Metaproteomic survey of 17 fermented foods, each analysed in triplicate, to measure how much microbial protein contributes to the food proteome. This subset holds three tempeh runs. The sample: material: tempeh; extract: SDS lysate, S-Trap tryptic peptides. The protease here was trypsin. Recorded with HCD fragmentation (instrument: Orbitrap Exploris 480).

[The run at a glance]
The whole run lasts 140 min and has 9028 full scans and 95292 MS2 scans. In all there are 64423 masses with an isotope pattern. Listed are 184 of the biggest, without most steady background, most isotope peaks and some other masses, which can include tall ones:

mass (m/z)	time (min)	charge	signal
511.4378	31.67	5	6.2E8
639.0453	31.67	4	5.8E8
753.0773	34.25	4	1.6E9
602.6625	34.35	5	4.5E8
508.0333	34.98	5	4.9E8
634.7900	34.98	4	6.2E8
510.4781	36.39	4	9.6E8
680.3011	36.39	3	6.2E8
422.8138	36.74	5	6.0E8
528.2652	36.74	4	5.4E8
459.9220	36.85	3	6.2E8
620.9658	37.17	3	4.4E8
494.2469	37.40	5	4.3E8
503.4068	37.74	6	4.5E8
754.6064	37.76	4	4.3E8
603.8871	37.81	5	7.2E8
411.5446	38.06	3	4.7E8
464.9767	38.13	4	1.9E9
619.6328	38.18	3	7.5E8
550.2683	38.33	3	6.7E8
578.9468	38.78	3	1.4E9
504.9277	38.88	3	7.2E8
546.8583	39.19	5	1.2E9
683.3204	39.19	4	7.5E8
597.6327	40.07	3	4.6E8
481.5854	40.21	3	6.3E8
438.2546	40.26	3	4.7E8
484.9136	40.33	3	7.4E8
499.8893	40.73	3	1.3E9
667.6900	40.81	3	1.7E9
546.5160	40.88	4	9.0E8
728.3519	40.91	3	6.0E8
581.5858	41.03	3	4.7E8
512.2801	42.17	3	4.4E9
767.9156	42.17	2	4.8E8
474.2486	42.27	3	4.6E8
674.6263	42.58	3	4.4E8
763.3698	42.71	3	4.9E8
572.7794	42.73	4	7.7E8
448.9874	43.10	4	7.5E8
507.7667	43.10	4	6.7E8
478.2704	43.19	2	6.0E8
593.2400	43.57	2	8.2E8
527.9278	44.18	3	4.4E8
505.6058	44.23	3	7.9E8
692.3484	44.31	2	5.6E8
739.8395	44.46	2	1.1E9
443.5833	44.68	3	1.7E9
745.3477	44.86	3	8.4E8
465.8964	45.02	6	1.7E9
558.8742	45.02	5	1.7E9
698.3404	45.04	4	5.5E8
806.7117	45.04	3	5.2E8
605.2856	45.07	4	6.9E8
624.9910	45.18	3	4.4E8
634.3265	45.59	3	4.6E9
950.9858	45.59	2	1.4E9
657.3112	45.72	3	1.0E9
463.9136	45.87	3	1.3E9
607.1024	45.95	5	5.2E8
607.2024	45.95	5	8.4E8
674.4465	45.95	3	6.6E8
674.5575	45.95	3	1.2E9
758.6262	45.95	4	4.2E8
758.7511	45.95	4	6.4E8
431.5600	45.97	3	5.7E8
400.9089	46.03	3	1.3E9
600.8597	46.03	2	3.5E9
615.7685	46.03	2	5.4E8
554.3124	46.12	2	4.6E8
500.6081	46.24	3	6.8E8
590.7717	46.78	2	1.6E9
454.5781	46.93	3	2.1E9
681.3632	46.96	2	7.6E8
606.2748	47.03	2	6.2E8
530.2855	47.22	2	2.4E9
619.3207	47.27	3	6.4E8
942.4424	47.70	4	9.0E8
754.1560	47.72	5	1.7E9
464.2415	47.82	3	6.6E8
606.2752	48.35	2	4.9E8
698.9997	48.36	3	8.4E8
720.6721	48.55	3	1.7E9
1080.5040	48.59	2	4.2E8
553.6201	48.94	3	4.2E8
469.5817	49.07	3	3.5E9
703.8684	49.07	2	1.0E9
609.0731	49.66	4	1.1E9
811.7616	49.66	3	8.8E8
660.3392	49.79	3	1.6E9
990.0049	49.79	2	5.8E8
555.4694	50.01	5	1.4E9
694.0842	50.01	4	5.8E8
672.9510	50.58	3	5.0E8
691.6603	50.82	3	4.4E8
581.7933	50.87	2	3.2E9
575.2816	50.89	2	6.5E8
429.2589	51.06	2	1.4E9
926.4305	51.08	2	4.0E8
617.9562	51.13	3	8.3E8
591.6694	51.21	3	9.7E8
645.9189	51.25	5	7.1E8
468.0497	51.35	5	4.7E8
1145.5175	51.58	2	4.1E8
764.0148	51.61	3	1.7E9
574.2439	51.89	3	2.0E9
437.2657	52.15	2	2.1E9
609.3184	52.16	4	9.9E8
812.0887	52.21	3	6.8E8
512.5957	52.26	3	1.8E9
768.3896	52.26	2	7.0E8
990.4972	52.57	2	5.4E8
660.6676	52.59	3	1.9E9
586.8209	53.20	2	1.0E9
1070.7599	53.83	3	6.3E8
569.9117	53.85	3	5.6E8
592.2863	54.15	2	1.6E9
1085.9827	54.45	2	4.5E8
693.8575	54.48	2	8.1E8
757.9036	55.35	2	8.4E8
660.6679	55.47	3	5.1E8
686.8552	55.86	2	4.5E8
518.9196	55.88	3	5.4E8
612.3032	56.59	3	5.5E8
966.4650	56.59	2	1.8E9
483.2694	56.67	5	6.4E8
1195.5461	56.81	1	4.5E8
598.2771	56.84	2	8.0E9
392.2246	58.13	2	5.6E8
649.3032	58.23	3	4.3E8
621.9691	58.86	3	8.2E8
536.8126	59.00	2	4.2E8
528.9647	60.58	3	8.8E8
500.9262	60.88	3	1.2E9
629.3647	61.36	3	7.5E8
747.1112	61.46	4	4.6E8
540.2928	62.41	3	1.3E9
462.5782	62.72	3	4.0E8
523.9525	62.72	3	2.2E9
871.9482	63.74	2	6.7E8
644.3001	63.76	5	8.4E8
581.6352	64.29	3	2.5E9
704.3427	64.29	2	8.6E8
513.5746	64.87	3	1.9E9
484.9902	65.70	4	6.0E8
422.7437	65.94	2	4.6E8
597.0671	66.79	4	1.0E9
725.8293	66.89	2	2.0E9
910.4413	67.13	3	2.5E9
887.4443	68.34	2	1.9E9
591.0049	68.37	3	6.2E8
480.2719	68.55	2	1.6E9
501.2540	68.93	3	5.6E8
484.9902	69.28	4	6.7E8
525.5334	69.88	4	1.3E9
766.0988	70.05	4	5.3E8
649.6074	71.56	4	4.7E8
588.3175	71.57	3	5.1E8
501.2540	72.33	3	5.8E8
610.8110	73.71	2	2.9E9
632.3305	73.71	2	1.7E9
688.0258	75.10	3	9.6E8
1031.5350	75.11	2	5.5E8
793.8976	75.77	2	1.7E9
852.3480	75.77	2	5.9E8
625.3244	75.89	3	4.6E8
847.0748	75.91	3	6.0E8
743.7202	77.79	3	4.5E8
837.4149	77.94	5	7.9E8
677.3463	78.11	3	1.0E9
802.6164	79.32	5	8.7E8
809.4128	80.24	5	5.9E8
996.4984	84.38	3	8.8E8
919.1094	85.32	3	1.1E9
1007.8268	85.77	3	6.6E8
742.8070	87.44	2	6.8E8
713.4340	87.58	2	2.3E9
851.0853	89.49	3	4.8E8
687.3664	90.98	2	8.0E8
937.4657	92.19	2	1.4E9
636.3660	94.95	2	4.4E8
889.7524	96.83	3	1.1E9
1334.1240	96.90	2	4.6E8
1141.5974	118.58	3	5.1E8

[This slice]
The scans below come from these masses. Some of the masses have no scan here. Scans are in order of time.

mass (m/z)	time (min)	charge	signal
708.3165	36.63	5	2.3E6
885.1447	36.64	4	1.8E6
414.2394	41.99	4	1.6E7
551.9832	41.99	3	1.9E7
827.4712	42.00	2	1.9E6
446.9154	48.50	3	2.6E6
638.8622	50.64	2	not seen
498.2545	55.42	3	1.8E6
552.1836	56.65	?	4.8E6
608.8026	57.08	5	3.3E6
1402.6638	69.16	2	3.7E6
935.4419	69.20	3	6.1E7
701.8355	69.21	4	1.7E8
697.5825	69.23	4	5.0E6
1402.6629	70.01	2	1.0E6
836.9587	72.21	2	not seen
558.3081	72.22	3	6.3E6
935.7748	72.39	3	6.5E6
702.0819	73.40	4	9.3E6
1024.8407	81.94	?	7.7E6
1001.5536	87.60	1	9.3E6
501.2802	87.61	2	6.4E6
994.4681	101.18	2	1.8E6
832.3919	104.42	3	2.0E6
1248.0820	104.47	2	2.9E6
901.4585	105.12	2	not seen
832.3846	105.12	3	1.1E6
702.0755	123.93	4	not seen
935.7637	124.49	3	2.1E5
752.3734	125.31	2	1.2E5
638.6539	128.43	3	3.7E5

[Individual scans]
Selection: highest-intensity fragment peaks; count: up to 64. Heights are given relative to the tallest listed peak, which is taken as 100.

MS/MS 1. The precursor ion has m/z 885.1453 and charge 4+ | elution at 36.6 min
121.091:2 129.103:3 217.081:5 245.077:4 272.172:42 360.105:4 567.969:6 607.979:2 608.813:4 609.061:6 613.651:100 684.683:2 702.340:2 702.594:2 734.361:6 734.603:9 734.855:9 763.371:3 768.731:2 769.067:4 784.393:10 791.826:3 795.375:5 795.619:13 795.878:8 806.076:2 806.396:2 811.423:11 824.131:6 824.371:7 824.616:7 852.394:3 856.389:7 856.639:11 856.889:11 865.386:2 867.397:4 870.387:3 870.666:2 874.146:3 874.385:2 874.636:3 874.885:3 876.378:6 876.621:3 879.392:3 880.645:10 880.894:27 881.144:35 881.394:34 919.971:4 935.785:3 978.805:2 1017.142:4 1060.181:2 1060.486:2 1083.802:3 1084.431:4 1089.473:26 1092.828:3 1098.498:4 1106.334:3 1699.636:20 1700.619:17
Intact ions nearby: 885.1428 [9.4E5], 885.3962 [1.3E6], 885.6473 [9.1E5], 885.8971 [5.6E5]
Top candidate: DEDEDEEEDQPRPDHPPQRPSRPEQQEPR - 90%
Identified fragments: y2 +PR (272.172), y14+++ (567.969), y15++ +H (919.971), y15+++ (613.651), y19+++ (768.731), y20+++ +Q (811.423), y23+++ +EED (935.785), y24+++ +E (978.805), y25+++ +D (1017.142), y26++++ +E (795.375), y27+++ +D (1098.498), y27++++ (824.131), y28++++ +E (856.389), b2 +DE (245.077), b3 +D (360.105), b9 (1106.334), b14 (1699.636), b27+++ (1089.473), a2 (217.081), p-H2O++++ (880.645), p-NH3++++ (880.894), y19+++ isotope (769.067), y26++++ isotope (795.619), y28++++ isotope (856.639), y28++++ 2nd isotope (856.889), p-NH3++++ isotope (881.144), p-NH3++++ 2nd isotope (881.394)

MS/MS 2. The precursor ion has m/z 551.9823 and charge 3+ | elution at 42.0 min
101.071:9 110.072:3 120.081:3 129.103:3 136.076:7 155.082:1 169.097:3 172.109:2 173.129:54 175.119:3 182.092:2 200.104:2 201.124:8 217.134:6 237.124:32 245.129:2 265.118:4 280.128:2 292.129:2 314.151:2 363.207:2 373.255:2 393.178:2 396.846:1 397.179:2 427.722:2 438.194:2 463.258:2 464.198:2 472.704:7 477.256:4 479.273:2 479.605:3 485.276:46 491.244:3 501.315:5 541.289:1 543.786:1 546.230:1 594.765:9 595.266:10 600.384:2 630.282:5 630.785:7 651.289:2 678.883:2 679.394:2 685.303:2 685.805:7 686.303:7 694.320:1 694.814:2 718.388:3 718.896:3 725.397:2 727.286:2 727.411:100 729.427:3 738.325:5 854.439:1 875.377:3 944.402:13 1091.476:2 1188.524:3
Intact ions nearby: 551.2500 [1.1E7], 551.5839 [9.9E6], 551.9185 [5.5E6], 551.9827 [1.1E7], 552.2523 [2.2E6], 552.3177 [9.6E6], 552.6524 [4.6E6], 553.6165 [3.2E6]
Top candidate: SIPVRKEDEVQVVR - 99%
Identified fragments: y1 +R (175.119), y3 +VV (373.255), y4 +Q (501.315), y5 +V (600.384), y6 +E (729.427), y11++ (678.883), y12++ +P (727.411), y12+++ (485.276), b2 +SI (201.124), b8++ (463.258), y12-NH3++ (718.896), a2 (173.129), internal PVRKED (725.397), imm Q (101.071)

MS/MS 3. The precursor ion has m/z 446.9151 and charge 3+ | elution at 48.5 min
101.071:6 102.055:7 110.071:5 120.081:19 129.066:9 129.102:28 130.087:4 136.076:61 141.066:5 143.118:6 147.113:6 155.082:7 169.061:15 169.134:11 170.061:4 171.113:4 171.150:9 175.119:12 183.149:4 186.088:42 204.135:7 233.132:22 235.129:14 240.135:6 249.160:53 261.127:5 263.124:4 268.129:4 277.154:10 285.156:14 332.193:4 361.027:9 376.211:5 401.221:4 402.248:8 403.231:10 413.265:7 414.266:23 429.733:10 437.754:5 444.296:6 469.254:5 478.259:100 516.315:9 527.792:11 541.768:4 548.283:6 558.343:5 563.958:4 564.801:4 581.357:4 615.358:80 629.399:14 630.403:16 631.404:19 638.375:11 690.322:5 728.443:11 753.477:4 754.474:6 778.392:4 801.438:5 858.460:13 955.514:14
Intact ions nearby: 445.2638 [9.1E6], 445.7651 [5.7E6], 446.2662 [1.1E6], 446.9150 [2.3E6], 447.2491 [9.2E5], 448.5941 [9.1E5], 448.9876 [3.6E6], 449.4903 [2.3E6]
Top candidate: GQVVPGYGHGVLR - 99%
Identified fragments: y1 +R (175.119), y4 +GVL (444.296), y5 +H (581.357), y6 +G (638.375), y7 +Y (801.438), y7++ (401.221), y8 +G (858.460), y8++ (429.733), y9 +P (955.514), y9++ (478.259), y10++ +V (527.792), b2 +GQ (186.088), b3 +V (285.156), b2-NH3 (169.061), b3-NH3 (268.129), imm Q (101.071), imm H (110.071), imm Y (136.076)

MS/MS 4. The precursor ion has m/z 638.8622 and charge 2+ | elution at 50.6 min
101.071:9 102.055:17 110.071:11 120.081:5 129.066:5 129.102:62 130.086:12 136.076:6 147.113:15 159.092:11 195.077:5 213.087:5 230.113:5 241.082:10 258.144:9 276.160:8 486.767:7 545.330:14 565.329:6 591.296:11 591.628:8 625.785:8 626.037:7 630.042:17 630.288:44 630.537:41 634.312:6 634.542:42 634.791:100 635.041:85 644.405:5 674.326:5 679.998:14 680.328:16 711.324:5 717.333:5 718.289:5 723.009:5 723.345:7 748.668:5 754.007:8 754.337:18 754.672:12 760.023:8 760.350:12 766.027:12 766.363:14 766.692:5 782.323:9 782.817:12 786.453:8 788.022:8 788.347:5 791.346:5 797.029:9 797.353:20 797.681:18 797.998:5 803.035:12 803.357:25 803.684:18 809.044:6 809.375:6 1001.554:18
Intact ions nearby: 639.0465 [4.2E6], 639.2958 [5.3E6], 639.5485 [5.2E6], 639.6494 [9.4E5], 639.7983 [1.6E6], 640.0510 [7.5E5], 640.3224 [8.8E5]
Top candidate: FKDEIVPVTTK - 90%
Identified fragments: y1 +K (147.113), y5 (545.330), y6 +V (644.405), y9 +DEI (1001.554), y10++ +K (565.329), y1-H2O (129.102), y1-NH3 (130.086), imm E (102.055), imm F (120.081)

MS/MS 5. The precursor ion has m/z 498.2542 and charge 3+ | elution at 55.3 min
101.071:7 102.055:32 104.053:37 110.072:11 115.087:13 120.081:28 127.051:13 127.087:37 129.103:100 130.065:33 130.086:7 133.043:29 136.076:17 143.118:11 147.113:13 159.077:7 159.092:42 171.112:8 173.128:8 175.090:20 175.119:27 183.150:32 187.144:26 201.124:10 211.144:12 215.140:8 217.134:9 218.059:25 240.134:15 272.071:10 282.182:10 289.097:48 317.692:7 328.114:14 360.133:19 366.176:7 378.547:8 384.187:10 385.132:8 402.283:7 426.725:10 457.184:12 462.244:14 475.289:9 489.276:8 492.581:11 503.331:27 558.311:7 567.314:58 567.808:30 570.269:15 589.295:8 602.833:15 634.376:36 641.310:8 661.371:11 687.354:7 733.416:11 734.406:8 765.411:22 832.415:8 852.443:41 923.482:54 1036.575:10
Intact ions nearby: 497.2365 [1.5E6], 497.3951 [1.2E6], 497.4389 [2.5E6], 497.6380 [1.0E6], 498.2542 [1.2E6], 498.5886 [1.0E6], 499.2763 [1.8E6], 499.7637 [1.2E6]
Top candidate: C(cam)GAAPIASMMTVKR - 99%
Identified fragments: y1 +R (175.119), y3 +VK (402.283), y4 +T (503.331), y5 +M (634.376), y5++ (317.692), y6 +M (765.411), y7 +S (852.443), y7++ (426.725), y8 +A (923.482), y8++ (462.244), y9 +I (1036.575), y10++ +P (567.314), y11++ +A (602.833), b2 +C(cam)G (218.059), b3 +A (289.097), b4 +A (360.133), b5 +P (457.184), b6 +I (570.269), b7 +A (641.310), y10-H2O++ (558.311), a1 (133.043), p-NH3+++ (492.581), internal AS (159.077), internal TV-CO (173.128), internal PI-CO (183.150), internal TV (201.124), internal PI (211.144), internal AAP (240.134), internal API (282.182), imm M (104.053)

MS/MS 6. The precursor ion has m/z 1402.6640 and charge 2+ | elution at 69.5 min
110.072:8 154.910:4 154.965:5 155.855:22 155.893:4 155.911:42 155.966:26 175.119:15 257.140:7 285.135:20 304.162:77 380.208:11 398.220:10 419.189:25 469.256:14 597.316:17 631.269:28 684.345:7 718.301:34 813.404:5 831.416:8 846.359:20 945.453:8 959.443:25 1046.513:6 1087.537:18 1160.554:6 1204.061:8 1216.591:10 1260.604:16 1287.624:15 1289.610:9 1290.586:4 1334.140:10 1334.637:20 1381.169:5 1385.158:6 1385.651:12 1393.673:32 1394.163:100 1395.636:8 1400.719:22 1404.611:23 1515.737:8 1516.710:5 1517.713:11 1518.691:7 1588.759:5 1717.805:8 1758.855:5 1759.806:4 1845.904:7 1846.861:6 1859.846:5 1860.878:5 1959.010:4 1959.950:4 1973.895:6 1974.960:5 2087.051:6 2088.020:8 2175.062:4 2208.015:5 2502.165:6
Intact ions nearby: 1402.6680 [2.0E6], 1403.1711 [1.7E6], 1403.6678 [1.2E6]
Top candidate: HFLAQSFNTNEDIAEKLQSPDDER - 99%
Identified fragments: y1 +R (175.119), y2 +E (304.162), y3 +D (419.189), y5 +PD (631.269), y6 +S (718.301), y7 +Q (846.359), y8 +L (959.443), y9 +K (1087.537), y10 +E (1216.591), y11 +A (1287.624), y12 +I (1400.719), y13 +D (1515.737), y16 +TNE (1859.846), y17 +N (1973.895), y19 +SF (2208.015), y21++ +AQ (1204.061), y22++ +L (1260.604), y23++ +F (1334.140), b2 +HF (285.135), b3 +L (398.220), b4 +A (469.256), b5 +Q (597.316), b6 +S (684.345), b7 +F (831.416), b8 +N (945.453), b9 +T (1046.513), b10 +N (1160.554), b11 +E (1289.610), b12 +D (1404.611), b13 +I (1517.713), b14 +A (1588.759), b15 +E (1717.805), b16 +K (1845.904), b18 +LQ (2087.051), y22-H2O (2502.165), b3-H2O (380.208), b7-H2O (813.404), a2 (257.140), p-H2O++ (1393.673), p-NH3++ (1394.163), imm H (110.072), y23++ isotope (1334.637)

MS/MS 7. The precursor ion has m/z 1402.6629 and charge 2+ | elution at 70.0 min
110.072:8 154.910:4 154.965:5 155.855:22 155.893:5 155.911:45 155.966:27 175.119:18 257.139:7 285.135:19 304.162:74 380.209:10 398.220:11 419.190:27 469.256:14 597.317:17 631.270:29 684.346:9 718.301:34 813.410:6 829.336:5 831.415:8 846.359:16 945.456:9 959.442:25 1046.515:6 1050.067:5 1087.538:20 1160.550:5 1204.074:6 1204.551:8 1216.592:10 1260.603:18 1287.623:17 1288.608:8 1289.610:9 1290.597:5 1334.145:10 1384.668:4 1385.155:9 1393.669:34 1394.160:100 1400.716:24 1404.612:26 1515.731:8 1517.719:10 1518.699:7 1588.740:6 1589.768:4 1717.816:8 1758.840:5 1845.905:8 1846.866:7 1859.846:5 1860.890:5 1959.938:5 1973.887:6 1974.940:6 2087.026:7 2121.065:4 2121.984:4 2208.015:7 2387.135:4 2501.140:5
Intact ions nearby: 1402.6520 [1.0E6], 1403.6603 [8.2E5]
The same precursor as scan 6. Shared peaks include that scan's y12, y13, y16, y17, y19, y21++, y22++ and y23++.
Top candidate: HFLAQSFNTNEDIAEKLQSPDDER - 99%
Identified fragments: y1 +R (175.119), y2 +E (304.162), y3 +D (419.190), y5 +PD (631.270), y6 +S (718.301), y7 +Q (846.359), y8 +L (959.442), y9 +K (1087.538), y10 +E (1216.592), y11 +A (1287.623), y12 +I (1400.716), y13 +D (1515.731), y15 +NE (1758.840), y16 +T (1859.846), y17 +N (1973.887), y19 +SF (2208.015), y21++ +AQ (1204.074), y22++ +L (1260.603), y23++ +F (1334.145), b2 +HF (285.135), b3 +L (398.220), b4 +A (469.256), b5 +Q (597.317), b6 +S (684.346), b7 +F (831.415), b8 +N (945.456), b9 +T (1046.515), b10 +N (1160.550), b11 +E (1289.610), b12 +D (1404.612), b13 +I (1517.719), b14 +A (1588.740), b16 +EK (1845.905), b18 +LQ (2087.026), b22 (2501.140), y7-NH3 (829.336), b3-H2O (380.209), b7-H2O (813.410), a2 (257.139), p-H2O++ (1393.669), p-NH3++ (1394.160), imm H (110.072)

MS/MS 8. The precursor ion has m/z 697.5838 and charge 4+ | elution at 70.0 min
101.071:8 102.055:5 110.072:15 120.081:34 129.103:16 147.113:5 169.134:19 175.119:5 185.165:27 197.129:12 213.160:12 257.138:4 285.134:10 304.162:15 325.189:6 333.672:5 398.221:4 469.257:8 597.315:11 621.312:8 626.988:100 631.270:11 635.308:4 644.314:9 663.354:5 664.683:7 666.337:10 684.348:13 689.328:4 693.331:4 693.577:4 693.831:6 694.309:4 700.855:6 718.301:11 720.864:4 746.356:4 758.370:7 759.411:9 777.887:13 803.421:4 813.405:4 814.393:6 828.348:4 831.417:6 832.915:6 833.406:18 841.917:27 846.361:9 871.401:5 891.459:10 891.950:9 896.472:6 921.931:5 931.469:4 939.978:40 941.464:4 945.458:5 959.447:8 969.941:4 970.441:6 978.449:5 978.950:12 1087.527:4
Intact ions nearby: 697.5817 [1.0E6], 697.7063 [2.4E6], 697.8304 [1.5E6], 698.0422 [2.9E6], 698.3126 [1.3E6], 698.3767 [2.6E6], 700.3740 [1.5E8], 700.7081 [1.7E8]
Top candidate: HFLAQSFNTN(-nh3)EDIAEKLQSPDDER - 40%
Identified fragments: y1 +R (175.119), y2 +E (304.162), y5 +PDD (631.270), y6 +S (718.301), y7 +Q (846.361), y8 +L (959.447), y11++ +AEK (644.314), y12++ +I (700.855), y13++ +D (758.370), y15++ +N(-nh3)E (871.401), y16++ +T (921.931), y17++ +N (978.950), b2 +HF (285.134), b3 +L (398.221), b4 +A (469.257), b5 +Q (597.315), b6 +S (684.348), b7 +F (831.417), b8 +N (945.458), y7-H2O (828.348), y11-H2O++ (635.308), y17-H2O++ (969.941), y17-NH3++ (970.441), b6-H2O (666.337), b6-H2O++ (333.672), b7-H2O (813.405), b7-NH3 (814.393), a2 (257.138), a7 (803.421), imm Q (101.071), imm E (102.055), imm H (110.072), imm F (120.081)

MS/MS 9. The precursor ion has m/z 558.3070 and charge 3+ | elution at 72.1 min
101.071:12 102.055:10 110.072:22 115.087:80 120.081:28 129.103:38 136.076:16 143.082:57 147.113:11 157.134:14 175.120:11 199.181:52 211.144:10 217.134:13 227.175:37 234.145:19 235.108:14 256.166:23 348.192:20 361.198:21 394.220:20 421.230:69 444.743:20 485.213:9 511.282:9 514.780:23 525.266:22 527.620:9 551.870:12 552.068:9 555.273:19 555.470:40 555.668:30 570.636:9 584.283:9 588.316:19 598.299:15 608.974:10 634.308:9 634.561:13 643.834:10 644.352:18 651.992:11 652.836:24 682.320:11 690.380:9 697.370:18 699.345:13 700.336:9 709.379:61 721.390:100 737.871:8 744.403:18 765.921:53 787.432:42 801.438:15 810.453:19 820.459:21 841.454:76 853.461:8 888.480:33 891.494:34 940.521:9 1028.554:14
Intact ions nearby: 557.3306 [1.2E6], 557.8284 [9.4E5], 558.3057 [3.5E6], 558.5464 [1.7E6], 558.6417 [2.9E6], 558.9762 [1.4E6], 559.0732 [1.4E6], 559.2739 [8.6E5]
Top candidate: AALLEFHAVPVYQSK - 99%
Identified fragments: y1 +K (147.113), y2 +S (234.145), y4 +YQ (525.266), y6 +PV (721.390), y6++ (361.198), y7 +V (820.459), y8 +A (891.494), y9 +H (1028.554), y9++ (514.780), y10++ +F (588.316), y11++ +E (652.836), y12++ +L (709.379), y13++ +L (765.921), y14++ +A (801.438), b2 +AA (143.082), b3 +L (256.166), b8 (853.461), y1-H2O (129.103), y11-H2O++ (643.834), a2 (115.087), internal LL-CO (199.181), internal LL (227.175), internal EFHA (485.213), imm Q (101.071), imm E (102.055), imm H (110.072), imm F (120.081), imm Y (136.076)

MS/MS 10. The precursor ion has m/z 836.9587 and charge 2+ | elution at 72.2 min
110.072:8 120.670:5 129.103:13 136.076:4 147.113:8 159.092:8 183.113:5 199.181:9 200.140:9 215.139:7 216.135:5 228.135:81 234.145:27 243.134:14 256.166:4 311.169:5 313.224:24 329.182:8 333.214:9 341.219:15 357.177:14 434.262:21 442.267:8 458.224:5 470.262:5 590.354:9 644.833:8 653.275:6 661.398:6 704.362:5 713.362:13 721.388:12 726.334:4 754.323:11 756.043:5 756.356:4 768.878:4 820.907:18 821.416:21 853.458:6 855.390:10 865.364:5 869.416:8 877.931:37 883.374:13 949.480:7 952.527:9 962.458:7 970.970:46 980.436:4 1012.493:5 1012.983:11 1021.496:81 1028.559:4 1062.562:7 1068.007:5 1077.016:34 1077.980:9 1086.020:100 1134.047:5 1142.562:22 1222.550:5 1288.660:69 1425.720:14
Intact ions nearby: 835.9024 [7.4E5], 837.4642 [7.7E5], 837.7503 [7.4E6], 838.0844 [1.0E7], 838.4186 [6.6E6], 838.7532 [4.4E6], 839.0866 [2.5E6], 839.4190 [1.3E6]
Same neutral mass as scan 9, in a different charge state and at about the same time. The peaks in common include scan 9's b3, b8, y1, y2, y6 and y9.
Top candidate: AALLEFHAVPVYQSK - 90%
Identified fragments: y1 +K (147.113), y2 +S (234.145), y6 (721.388), y9 +HAV (1028.559), b3 +AAL (256.166), b8 (853.458), b9 +V (952.527), y1-H2O (129.103), y2-H2O (216.135), y6-NH3 (704.362), imm H (110.072), imm Y (136.076)

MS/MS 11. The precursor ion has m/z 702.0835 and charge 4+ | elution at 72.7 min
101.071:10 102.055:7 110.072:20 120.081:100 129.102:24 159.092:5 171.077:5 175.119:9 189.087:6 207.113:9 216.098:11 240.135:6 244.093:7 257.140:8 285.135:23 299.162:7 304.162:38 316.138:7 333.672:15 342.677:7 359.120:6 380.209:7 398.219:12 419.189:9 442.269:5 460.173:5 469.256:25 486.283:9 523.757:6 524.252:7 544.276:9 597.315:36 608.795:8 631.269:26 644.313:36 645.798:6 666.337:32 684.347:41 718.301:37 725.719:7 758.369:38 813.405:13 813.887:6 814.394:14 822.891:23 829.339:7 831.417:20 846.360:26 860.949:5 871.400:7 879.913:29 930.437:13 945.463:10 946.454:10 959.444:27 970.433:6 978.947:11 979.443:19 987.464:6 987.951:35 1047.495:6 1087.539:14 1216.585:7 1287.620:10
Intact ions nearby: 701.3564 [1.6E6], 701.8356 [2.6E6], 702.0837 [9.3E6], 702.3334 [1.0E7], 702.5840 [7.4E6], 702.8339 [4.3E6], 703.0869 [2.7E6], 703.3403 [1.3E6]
Against scan 6, this peptide measures about 0.99 Da heavier. Shared peaks include that scan's y3, y5, y6, y7, y8, y9, y10 and y11. Shifted by that mass: that scan's b9 to 1047.495.
Top candidate: HFLAQSFN(deam)TNEDIAEKLQSPDDER - 60%; HFLAQSFNTNEDIAEKLQSPDDER picked at isotope +1 - 35%
A deamidated peptide is hard to tell from a heavier isotope of the unmodified one.
Identified fragments under the best match: y1 +R (175.119), y2 +E (304.162), y3 +D (419.189), y5 +PD (631.269), y5++ (316.138), y6 +S (718.301), y7 +Q (846.360), y8 +L (959.444), y9 +K (1087.539), y9++ (544.276), y10 +E (1216.585), y10++ (608.795), y11 +A (1287.620), y11++ (644.313), y13++ +DI (758.369), y14++ +E (822.891), y15++ +N (879.913), y16++ +T (930.437), y17++ +N(deam) (987.951), b2 +HF (285.135), b3 +L (398.219), b4 +A (469.256), b5 +Q (597.315), b5++ (299.162), b6 +S (684.347), b6++ (342.677), b7 +F (831.417), b9 +N(deam)T (1047.495), b9++ (524.252), b11++ +NE (645.798), y7-NH3 (829.339), y14-H2O++ (813.887), y15-NH3++ (871.400), y17-H2O++ (978.947), y17-NH3++ (979.443), b3-H2O (380.209), b6-H2O (666.337), b6-H2O++ (333.672), b7-H2O (813.405), b7-NH3 (814.394), a2 (257.140), internal QS (216.098), internal NE (244.093), internal NED (359.120), internal IAEK (442.269), imm Q (101.071), imm E (102.055), imm H (110.072), imm F (120.081)

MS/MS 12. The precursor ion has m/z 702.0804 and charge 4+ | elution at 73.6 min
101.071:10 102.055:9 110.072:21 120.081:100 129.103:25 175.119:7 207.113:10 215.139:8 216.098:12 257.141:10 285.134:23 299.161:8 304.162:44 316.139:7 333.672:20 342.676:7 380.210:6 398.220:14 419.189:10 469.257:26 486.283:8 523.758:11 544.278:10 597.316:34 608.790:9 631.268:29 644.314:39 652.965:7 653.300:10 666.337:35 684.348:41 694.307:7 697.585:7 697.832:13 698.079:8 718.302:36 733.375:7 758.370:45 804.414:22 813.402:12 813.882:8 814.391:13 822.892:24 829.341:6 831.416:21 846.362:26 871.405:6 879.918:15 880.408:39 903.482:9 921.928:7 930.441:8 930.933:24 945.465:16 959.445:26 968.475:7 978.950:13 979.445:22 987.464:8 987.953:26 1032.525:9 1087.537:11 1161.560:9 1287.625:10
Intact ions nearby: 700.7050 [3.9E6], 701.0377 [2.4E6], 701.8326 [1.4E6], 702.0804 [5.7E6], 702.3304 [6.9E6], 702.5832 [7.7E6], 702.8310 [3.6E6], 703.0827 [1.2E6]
Against scan 6, this peptide measures about 0.98 Da heavier. Recurring here: that scan's y2, y3, y5, y6, y7, y8, y9 and y11.
Top candidate: HFLAQSFNTN(deam)EDIAEKLQSPDDER - 95%
Identified fragments: y1 +R (175.119), y2 +E (304.162), y3 +D (419.189), y5 +PD (631.268), y5++ (316.139), y6 +S (718.302), y7 +Q (846.362), y8 +L (959.445), y9 +K (1087.537), y9++ (544.278), y10++ +E (608.790), y11 +A (1287.625), y11++ (644.314), y13++ +DI (758.370), y14++ +E (822.892), y15++ +N(deam) (880.408), y16++ +T (930.933), y17++ +N (987.953), b2 +HF (285.134), b3 +L (398.220), b4 +A (469.257), b5 +Q (597.316), b5++ (299.161), b6 +S (684.348), b6++ (342.676), b7 +F (831.416), b8 +N (945.465), b9++ +T (523.758), y7-NH3 (829.341), y14-H2O++ (813.882), y15-H2O++ (871.405), y16-H2O++ (921.928), y17-H2O++ (978.950), y17-NH3++ (979.445), b3-H2O (380.210), b6-H2O (666.337), b6-H2O++ (333.672), b7-H2O (813.402), b7-NH3 (814.391), b12-H2O++ (694.307), a2 (257.141), p-H2O++++ (697.585), internal QS (216.098), imm Q (101.071), imm E (102.055), imm H (110.072), imm F (120.081), p-H2O++++ isotope (697.832), p-H2O++++ 2nd isotope (698.079)

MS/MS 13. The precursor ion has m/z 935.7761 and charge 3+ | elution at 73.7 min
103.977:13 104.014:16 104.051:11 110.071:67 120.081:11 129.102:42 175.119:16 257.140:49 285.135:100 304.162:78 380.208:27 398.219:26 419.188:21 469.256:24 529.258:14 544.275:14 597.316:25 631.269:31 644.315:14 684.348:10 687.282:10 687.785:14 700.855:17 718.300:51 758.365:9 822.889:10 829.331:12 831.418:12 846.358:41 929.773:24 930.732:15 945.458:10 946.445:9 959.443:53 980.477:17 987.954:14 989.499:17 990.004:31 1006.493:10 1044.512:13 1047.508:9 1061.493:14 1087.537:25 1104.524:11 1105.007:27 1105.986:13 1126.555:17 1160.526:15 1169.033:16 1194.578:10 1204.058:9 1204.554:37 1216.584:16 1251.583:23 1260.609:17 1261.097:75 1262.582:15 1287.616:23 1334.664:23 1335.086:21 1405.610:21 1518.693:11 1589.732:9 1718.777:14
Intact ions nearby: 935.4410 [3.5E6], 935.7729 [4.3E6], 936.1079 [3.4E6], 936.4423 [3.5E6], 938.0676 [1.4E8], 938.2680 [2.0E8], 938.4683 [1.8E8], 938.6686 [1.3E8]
Same neutral mass as scan 12, at another charge and at about the same time. A modification may sit on another residue here, which would move the fragments between the two sites. Recurring here: that scan's y8, y9, y9++, y11, y11++, y13++, y14++ and y17++.
Top candidate: HFLAQSFN(deam)TNEDIAEKLQSPDDER - 50%; HFLAQSFNTN(deam)EDIAEKLQSPDDER - 45%
The fragments leave the site open.
Identified fragments under the best match: y1 +R (175.119), y2 +E (304.162), y3 +D (419.188), y5 +PD (631.269), y6 +S (718.300), y7 +Q (846.358), y8 +L (959.443), y9 +K (1087.537), y9++ (544.275), y10 +E (1216.584), y11 +A (1287.616), y11++ (644.315), y12++ +I (700.855), y13++ +D (758.365), y14++ +E (822.889), y17++ +N(deam)TN (987.954), y18++ +F (1061.493), y19++ +S (1105.007), y20++ +Q (1169.033), y21++ +A (1204.554), y22++ +L (1261.097), b2 +HF (285.135), b3 +L (398.219), b4 +A (469.256), b5 +Q (597.316), b6 +S (684.348), b7 +F (831.418), b8 +N(deam) (946.445), b9 +T (1047.508), b12 +NED (1405.610), b13 +I (1518.693), b14 +A (1589.732), b15 +E (1718.777), b17++ +KL (980.477), b18++ +Q (1044.512), b22++ (1251.583), y7-NH3 (829.331), y20-NH3++ (1160.526), b3-H2O (380.208), a2 (257.140), p-H2O+++ (929.773), imm H (110.071), imm F (120.081)

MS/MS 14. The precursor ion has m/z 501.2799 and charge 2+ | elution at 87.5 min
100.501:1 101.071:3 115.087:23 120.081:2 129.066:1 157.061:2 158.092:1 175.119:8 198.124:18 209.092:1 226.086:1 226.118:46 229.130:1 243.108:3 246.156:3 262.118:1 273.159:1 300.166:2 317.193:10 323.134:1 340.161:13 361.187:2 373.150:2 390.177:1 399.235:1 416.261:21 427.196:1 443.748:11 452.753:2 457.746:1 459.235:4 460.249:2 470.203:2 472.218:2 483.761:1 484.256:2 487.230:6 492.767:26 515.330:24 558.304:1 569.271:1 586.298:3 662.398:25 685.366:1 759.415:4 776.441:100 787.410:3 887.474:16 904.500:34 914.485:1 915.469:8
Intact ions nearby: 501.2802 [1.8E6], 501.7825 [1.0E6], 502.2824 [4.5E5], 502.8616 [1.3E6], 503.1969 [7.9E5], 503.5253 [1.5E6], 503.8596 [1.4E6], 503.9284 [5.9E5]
Top candidate: PQNFVVAAR - 99%
Identified fragments: y1 +R (175.119), y2 +A (246.156), y3 +A (317.193), y4 +V (416.261), y5 +V (515.330), y6 +F (662.398), y7 +N (776.441), y8 +Q (904.500), y8++ (452.753), b2 +PQ (226.118), b3 +N (340.161), b4 +F (487.230), b5 +V (586.298), b6 +V (685.366), y1-NH3 (158.092), y2-NH3 (229.130), y3-NH3 (300.166), y4-NH3 (399.235), y7-NH3 (759.415), y8-NH3 (887.474), b2-NH3 (209.092), b3-NH3 (323.134), b4-NH3 (470.203), b5-NH3 (569.271), a2 (198.124), a4 (459.235), a5 (558.304), p-NH3++ (492.767), internal QN (243.108), internal NF (262.118), internal NFV (361.187), internal QNF (390.177), imm Q (101.071), imm F (120.081)

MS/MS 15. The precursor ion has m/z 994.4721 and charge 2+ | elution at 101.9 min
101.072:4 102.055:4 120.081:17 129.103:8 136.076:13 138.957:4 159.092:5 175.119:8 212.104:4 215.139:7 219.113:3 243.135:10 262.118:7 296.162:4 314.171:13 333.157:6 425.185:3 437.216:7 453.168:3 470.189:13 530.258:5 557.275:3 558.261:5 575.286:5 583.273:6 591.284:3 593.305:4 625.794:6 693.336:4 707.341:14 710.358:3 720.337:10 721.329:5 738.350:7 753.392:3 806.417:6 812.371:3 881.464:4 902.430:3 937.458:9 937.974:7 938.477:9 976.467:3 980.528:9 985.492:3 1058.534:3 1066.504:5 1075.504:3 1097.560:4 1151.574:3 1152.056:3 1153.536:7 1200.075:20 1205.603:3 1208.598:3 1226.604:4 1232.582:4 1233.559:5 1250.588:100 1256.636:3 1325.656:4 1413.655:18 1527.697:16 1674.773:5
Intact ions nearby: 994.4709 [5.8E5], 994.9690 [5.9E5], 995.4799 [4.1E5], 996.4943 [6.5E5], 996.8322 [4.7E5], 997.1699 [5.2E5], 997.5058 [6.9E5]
Top candidate: ELAFNYPSEMVNGVFDR - 99%
Identified fragments: y1 +R (175.119), y3 +FD (437.216), y5 +GV (593.305), y6 +N (707.341), y7 +V (806.417), y8 +M (937.458), y9 +E (1066.504), y10 +S (1153.536), y11 +P (1250.588), y11++ (625.794), y12 +Y (1413.655), y13 +N (1527.697), y14 +F (1674.773), b2 +EL (243.135), b3 +A (314.171), b5 +FN (575.286), b6 +Y (738.350), y11-H2O (1232.582), y11-NH3 (1233.559), b3-H2O (296.162), b5-H2O (557.275), b5-NH3 (558.261), b6-H2O (720.337), b6-NH3 (721.329), a1 (102.055), a2 (215.139), a6 (710.358), internal AF (219.113), internal FN (262.118), internal AFN (333.157), internal FNY (425.185), imm F (120.081), imm Y (136.076)

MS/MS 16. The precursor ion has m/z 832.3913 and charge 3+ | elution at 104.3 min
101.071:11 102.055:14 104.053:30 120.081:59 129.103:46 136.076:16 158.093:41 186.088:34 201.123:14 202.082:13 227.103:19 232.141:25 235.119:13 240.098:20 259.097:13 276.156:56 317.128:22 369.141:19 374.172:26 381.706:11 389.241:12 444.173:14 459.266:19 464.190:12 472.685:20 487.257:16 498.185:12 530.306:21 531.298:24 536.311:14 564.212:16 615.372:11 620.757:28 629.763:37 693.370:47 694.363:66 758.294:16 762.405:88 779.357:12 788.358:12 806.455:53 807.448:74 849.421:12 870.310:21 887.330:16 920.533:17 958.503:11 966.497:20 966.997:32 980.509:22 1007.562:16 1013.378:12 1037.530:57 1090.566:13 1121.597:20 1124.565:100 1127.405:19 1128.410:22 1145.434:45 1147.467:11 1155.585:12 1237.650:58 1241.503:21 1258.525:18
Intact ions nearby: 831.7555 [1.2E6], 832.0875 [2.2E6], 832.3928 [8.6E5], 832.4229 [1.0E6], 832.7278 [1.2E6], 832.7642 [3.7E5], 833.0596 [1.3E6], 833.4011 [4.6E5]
Top candidate: QQEEENEGSNILSGFAPEFLKE - 99%
Identified fragments: y2 +KE (276.156), y3 +L (389.241), y4 +F (536.311), y6 +PE (762.405), y6++ (381.706), y8 +FA (980.509), y9 +G (1037.530), y10 +S (1124.565), y11 +L (1237.650), b6 (758.294), b7 +E (887.330), b10 +GSN (1145.434), b11 +I (1258.525), b2-NH3 (240.098), b3-NH3 (369.141), b4-NH3 (498.185), b7-NH3 (870.310), b9-H2O (1013.378), b10-NH3 (1128.410), b11-NH3 (1241.503), a1 (101.071), internal LS (201.123), internal SN (202.082), internal PE (227.103), internal PEF (374.172), internal PEFL (487.257), imm E (102.055), imm F (120.081)

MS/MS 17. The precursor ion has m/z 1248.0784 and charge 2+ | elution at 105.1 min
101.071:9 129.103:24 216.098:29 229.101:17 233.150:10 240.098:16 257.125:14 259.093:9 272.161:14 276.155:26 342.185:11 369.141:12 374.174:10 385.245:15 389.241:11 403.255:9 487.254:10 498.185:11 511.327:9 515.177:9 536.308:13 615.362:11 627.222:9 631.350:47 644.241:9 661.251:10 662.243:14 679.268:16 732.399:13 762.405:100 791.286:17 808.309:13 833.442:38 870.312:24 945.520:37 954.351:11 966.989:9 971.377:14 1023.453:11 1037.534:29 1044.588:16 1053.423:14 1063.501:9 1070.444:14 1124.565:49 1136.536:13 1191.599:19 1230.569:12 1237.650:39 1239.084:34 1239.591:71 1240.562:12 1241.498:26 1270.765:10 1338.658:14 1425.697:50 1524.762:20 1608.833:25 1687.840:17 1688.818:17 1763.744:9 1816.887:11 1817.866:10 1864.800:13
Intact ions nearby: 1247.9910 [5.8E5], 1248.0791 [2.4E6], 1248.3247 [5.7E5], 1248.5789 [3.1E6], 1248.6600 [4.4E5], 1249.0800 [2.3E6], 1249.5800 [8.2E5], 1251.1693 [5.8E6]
The same neutral mass as scan 16, at another charge. Recurring here: that scan's y2, y3, y4, y6, y9, y10 and y11.
Top candidate: QQEEENEGSNILSGFAPEFLKE - 99%
Identified fragments: y2 +KE (276.155), y3 +L (389.241), y4 +F (536.308), y6 +PE (762.405), y7 +A (833.442), y9 +GF (1037.534), y10 +S (1124.565), y11 +L (1237.650), y15 (1608.833), b2 +QQ (257.125), b2-NH3 (240.098), b3-NH3 (369.141), b4-NH3 (498.185), b5-NH3 (627.222), b7-NH3 (870.312), b11-NH3 (1241.498), a1 (101.071), p-H2O++ (1239.084), internal EE (259.093), internal PEF (374.174), internal PEFL (487.254), p-H2O++ isotope (1239.591)

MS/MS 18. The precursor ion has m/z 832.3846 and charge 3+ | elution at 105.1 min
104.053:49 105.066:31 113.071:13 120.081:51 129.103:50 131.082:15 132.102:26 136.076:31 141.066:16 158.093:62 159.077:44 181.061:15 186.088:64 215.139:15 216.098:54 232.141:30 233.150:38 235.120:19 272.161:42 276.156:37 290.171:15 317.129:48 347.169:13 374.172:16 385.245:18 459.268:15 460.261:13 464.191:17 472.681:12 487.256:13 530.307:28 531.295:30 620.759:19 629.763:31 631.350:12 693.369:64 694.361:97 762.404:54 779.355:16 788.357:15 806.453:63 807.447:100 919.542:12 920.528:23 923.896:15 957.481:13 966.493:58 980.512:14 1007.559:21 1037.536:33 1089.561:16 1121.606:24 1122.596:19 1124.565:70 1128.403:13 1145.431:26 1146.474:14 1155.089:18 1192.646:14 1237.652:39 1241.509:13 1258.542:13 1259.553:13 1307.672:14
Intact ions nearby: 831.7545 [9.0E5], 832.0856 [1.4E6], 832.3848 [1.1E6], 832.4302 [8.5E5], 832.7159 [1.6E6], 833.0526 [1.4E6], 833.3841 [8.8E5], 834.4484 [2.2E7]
Same neutral mass as scan 17, in a different charge state and at about the same time. Recurring here: that scan's y2, y6, y9, y10 and y11.
Top candidate: QQEEENEGSNILSGFAPEFLKE - 90%
Identified fragments: y2 +KE (276.156), y6 (762.404), y8 +FA (980.512), y9 +G (1037.536), y10 +S (1124.565), y11 +L (1237.652), b10 (1145.431), b10-NH3 (1128.403), b11-NH3 (1241.509), imm F (120.081)

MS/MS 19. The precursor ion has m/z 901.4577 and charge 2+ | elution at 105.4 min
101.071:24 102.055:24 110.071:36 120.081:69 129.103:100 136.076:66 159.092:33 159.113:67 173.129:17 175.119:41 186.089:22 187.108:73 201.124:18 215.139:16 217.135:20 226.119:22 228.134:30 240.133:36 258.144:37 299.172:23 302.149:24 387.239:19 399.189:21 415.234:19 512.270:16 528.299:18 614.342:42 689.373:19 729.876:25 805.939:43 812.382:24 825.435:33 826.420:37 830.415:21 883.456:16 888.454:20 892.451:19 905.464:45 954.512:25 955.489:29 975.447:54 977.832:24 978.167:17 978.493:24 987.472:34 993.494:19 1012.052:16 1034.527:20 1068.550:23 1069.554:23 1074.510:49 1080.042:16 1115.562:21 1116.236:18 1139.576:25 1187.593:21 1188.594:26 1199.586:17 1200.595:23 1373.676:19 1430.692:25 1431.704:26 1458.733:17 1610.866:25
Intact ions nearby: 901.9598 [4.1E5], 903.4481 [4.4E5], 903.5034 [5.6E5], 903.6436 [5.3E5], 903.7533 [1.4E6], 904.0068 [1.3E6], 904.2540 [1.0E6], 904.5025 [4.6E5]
Top candidate: GTVIDQLVYC(cam)INSYR picked at isotope +1 - 99%
Identified fragments: y1 +R (175.119), y6 (812.382), y7 +Y (975.447), y8 +V (1074.510), y9 +L (1187.593), y11 +DQ (1430.692), b3 +GTV (258.144), b3-H2O (240.133), p-NH3++ (892.451), imm Q (101.071), imm Y (136.076), y9 isotope (1188.594), y11 isotope (1431.704)

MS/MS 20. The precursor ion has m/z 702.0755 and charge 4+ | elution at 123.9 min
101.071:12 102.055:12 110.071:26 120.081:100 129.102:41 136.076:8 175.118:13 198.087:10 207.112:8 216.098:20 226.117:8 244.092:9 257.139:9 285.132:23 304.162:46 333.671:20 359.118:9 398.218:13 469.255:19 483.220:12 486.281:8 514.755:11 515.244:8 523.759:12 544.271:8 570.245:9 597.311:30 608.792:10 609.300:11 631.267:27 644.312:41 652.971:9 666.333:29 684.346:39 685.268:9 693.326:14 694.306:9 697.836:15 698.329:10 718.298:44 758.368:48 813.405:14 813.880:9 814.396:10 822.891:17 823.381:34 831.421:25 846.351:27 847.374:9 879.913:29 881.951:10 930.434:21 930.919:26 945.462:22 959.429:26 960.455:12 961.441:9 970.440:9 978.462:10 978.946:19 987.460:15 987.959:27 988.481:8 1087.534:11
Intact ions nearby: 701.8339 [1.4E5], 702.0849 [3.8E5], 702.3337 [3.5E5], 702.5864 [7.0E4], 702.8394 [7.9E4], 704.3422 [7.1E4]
Top candidate: HFLAQSFNTN(deam)EDIAEKLQSPDDER - 20%; HFLAQSFNTNEDIAEKLQSPDDER picked at isotope +1 - 10%; HFLAQSFN(deam)TNEDIAEKLQSPDDER - 5%
Identified fragments under the best match: y1 +R (175.118), y2 +E (304.162), y5 +PDD (631.267), y6 +S (718.298), y7 +Q (846.351), y8 +L (959.429), y9 +K (1087.534), y9++ (544.271), y10++ +E (608.792), y11++ +A (644.312), y13++ +DI (758.368), y14++ +E (822.891), y16++ +TN(deam) (930.919), y17++ +N (987.959), b2 +HF (285.132), b3 +L (398.218), b4 +A (469.255), b5 +Q (597.311), b6 +S (684.346), b7 +F (831.421), b8 +N (945.462), b9++ +T (523.759), y14-H2O++ (813.880), y17-H2O++ (978.946), b6-H2O (666.333), b6-H2O++ (333.671), b7-H2O (813.405), b7-NH3 (814.396), b9-H2O++ (514.755), b9-NH3++ (515.244), b12-H2O++ (694.306), a2 (257.139), internal QS-H2O (198.087), internal QS (216.098), imm Q (101.071), imm E (102.055), imm H (110.071), imm F (120.081)

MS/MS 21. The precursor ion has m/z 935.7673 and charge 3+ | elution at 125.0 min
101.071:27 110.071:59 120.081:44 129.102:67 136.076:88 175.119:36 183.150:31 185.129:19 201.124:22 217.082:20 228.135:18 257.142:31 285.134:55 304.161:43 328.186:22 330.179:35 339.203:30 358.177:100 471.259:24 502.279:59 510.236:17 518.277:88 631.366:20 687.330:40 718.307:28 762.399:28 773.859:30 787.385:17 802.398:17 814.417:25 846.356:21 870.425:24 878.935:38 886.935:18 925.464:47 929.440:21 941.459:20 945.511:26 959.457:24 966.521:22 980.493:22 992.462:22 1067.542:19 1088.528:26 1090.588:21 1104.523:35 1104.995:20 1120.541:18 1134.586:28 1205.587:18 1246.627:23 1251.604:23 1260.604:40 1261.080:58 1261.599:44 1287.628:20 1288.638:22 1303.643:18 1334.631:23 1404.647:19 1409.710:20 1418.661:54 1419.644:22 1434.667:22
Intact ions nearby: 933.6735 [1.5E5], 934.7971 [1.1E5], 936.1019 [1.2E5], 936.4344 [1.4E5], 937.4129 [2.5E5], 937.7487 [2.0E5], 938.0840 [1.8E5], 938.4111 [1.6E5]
Top candidate: HFLAQSFNTN(deam)EDIAEKLQSPDDER - 45%; HFLAQSFN(deam)TNEDIAEKLQSPDDER - 25%; HFLAQ(deam)SFNTNEDIAEKLQSPDDER - 10%
The fragments leave the site open.
Identified fragments under the best match: y1 +R (175.119), y2 +E (304.161), y6 (718.307), y7 +Q (846.356), y8 +L (959.457), y11 +AEK (1287.628), y19++ (1104.995), y22++ +LAQ (1261.080), y23++ +F (1334.631), b2 +HF (285.134), b17++ (980.493), a2 (257.142), imm Q (101.071), imm H (110.071), imm F (120.081), y11 isotope (1288.638)

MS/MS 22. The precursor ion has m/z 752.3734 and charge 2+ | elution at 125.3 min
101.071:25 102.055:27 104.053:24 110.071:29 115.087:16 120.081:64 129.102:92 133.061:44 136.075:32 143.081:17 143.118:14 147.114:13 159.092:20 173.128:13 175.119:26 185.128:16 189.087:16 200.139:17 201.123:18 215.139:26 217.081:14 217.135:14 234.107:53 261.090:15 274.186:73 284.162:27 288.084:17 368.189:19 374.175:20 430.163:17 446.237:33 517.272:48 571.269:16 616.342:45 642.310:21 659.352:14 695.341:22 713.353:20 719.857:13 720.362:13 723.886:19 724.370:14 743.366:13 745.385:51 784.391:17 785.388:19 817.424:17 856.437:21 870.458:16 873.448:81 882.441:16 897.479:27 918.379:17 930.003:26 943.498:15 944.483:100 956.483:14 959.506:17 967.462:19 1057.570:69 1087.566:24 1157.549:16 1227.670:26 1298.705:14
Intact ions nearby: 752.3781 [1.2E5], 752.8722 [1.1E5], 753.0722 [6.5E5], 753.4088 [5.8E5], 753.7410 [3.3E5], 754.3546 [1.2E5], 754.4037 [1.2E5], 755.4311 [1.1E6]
Top candidate: AAN(deam)GDIVAAIMELTN - 95%
Identified fragments: y1 +N (133.061), y2 +T (234.107), y6 (720.362), b2 +AA (143.081), b5 +N(deam)GD (430.163), b7 +IV (642.310), b8 +A (713.353), b9 +A (784.391), b10 +I (897.479), b12 +ME (1157.549), y2-NH3 (217.081), y9-H2O (943.498), y9-NH3 (944.483), y10-NH3 (1057.570), b8-H2O (695.341), a2 (115.087), p-H2O++ (743.366), internal N(deam)GD (288.084), internal IME (374.175), imm E (102.055), imm M (104.053)

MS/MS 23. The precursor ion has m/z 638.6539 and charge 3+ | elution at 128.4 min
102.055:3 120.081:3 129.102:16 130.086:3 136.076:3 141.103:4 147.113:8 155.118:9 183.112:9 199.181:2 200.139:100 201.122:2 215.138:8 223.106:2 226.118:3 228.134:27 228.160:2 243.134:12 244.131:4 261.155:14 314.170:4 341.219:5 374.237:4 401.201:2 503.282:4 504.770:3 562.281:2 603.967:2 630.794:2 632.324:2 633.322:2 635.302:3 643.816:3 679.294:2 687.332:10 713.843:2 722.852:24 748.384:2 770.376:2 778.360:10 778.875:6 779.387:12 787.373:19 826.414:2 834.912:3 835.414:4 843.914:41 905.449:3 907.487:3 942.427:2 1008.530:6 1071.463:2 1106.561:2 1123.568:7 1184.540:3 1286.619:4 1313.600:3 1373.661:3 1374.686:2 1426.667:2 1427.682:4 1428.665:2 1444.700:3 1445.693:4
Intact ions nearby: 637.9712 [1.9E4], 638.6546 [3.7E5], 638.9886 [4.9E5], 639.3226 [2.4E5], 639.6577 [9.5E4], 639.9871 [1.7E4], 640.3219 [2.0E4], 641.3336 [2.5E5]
Top candidate: NILEASYDTKFEEINK - 99%
Identified fragments: y1 +K (147.113), y2 +N (261.155), y3 +I (374.237), y4 +E (503.282), y5 +E (632.324), y6 +F (779.387), y7 +K (907.487), y8 +T (1008.530), y8++ (504.770), y9 +D (1123.568), y9++ (562.281), y10 +Y (1286.619), y10++ (643.816), y11 +S (1373.661), y11++ (687.332), y12 +A (1444.700), y12++ (722.852), y13++ +E (787.373), y14++ +L (843.914), b2 +NI (228.134), b3 +L (341.219), y1-H2O (129.102), y1-NH3 (130.086), y2-NH3 (244.131), y10-NH3++ (635.302), y12-NH3 (1427.682), y12-H2O++ (713.843), y13-H2O++ (778.360), y14-H2O++ (834.912), a2 (200.139), internal LE-CO (215.138), internal LE (243.134), internal LEA (314.170), internal LEAS (401.201), imm E (102.055), imm F (120.081), imm Y (136.076), y14-H2O++ isotope (835.414), y12 isotope (1445.693)

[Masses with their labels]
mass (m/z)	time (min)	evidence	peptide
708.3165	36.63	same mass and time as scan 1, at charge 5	DEDEDEEEDQPRPDHPPQRPSRPEQQEPR
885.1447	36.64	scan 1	DEDEDEEEDQPRPDHPPQRPSRPEQQEPR
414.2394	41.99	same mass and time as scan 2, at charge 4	SIPVRKEDEVQVVR
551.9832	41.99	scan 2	SIPVRKEDEVQVVR
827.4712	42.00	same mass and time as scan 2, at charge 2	SIPVRKEDEVQVVR
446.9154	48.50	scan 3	GQVVPGYGHGVLR
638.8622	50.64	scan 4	FKDEIVPVTTK
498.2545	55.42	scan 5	C(cam)GAAPIASMMTVKR
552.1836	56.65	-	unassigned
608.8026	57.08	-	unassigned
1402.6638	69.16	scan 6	HFLAQSFNTNEDIAEKLQSPDDER
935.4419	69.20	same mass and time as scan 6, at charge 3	HFLAQSFNTNEDIAEKLQSPDDER
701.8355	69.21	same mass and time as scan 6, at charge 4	HFLAQSFNTNEDIAEKLQSPDDER
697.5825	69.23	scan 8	HFLAQSFNTN(-nh3)EDIAEKLQSPDDER (only a guess)
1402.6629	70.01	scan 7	HFLAQSFNTNEDIAEKLQSPDDER
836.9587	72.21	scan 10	AALLEFHAVPVYQSK
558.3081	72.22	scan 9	AALLEFHAVPVYQSK
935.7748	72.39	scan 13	HFLAQSFN(deam)TNEDIAEKLQSPDDER (site uncertain)
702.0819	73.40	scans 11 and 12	HFLAQSFNTN(deam)EDIAEKLQSPDDER
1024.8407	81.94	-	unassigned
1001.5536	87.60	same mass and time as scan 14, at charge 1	PQNFVVAAR
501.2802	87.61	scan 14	PQNFVVAAR
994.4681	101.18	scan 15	ELAFNYPSEMVNGVFDR
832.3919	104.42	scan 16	QQEEENEGSNILSGFAPEFLKE
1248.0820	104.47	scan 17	QQEEENEGSNILSGFAPEFLKE
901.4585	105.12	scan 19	GTVIDQLVYC(cam)INSYR picked at isotope +1
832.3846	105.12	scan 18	QQEEENEGSNILSGFAPEFLKE
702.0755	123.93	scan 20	HFLAQSFNTN(deam)EDIAEKLQSPDDER (only a guess)
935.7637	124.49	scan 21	HFLAQSFNTN(deam)EDIAEKLQSPDDER (only a guess)
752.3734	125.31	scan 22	AAN(deam)GDIVAAIMELTN
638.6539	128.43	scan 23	NILEASYDTKFEEINK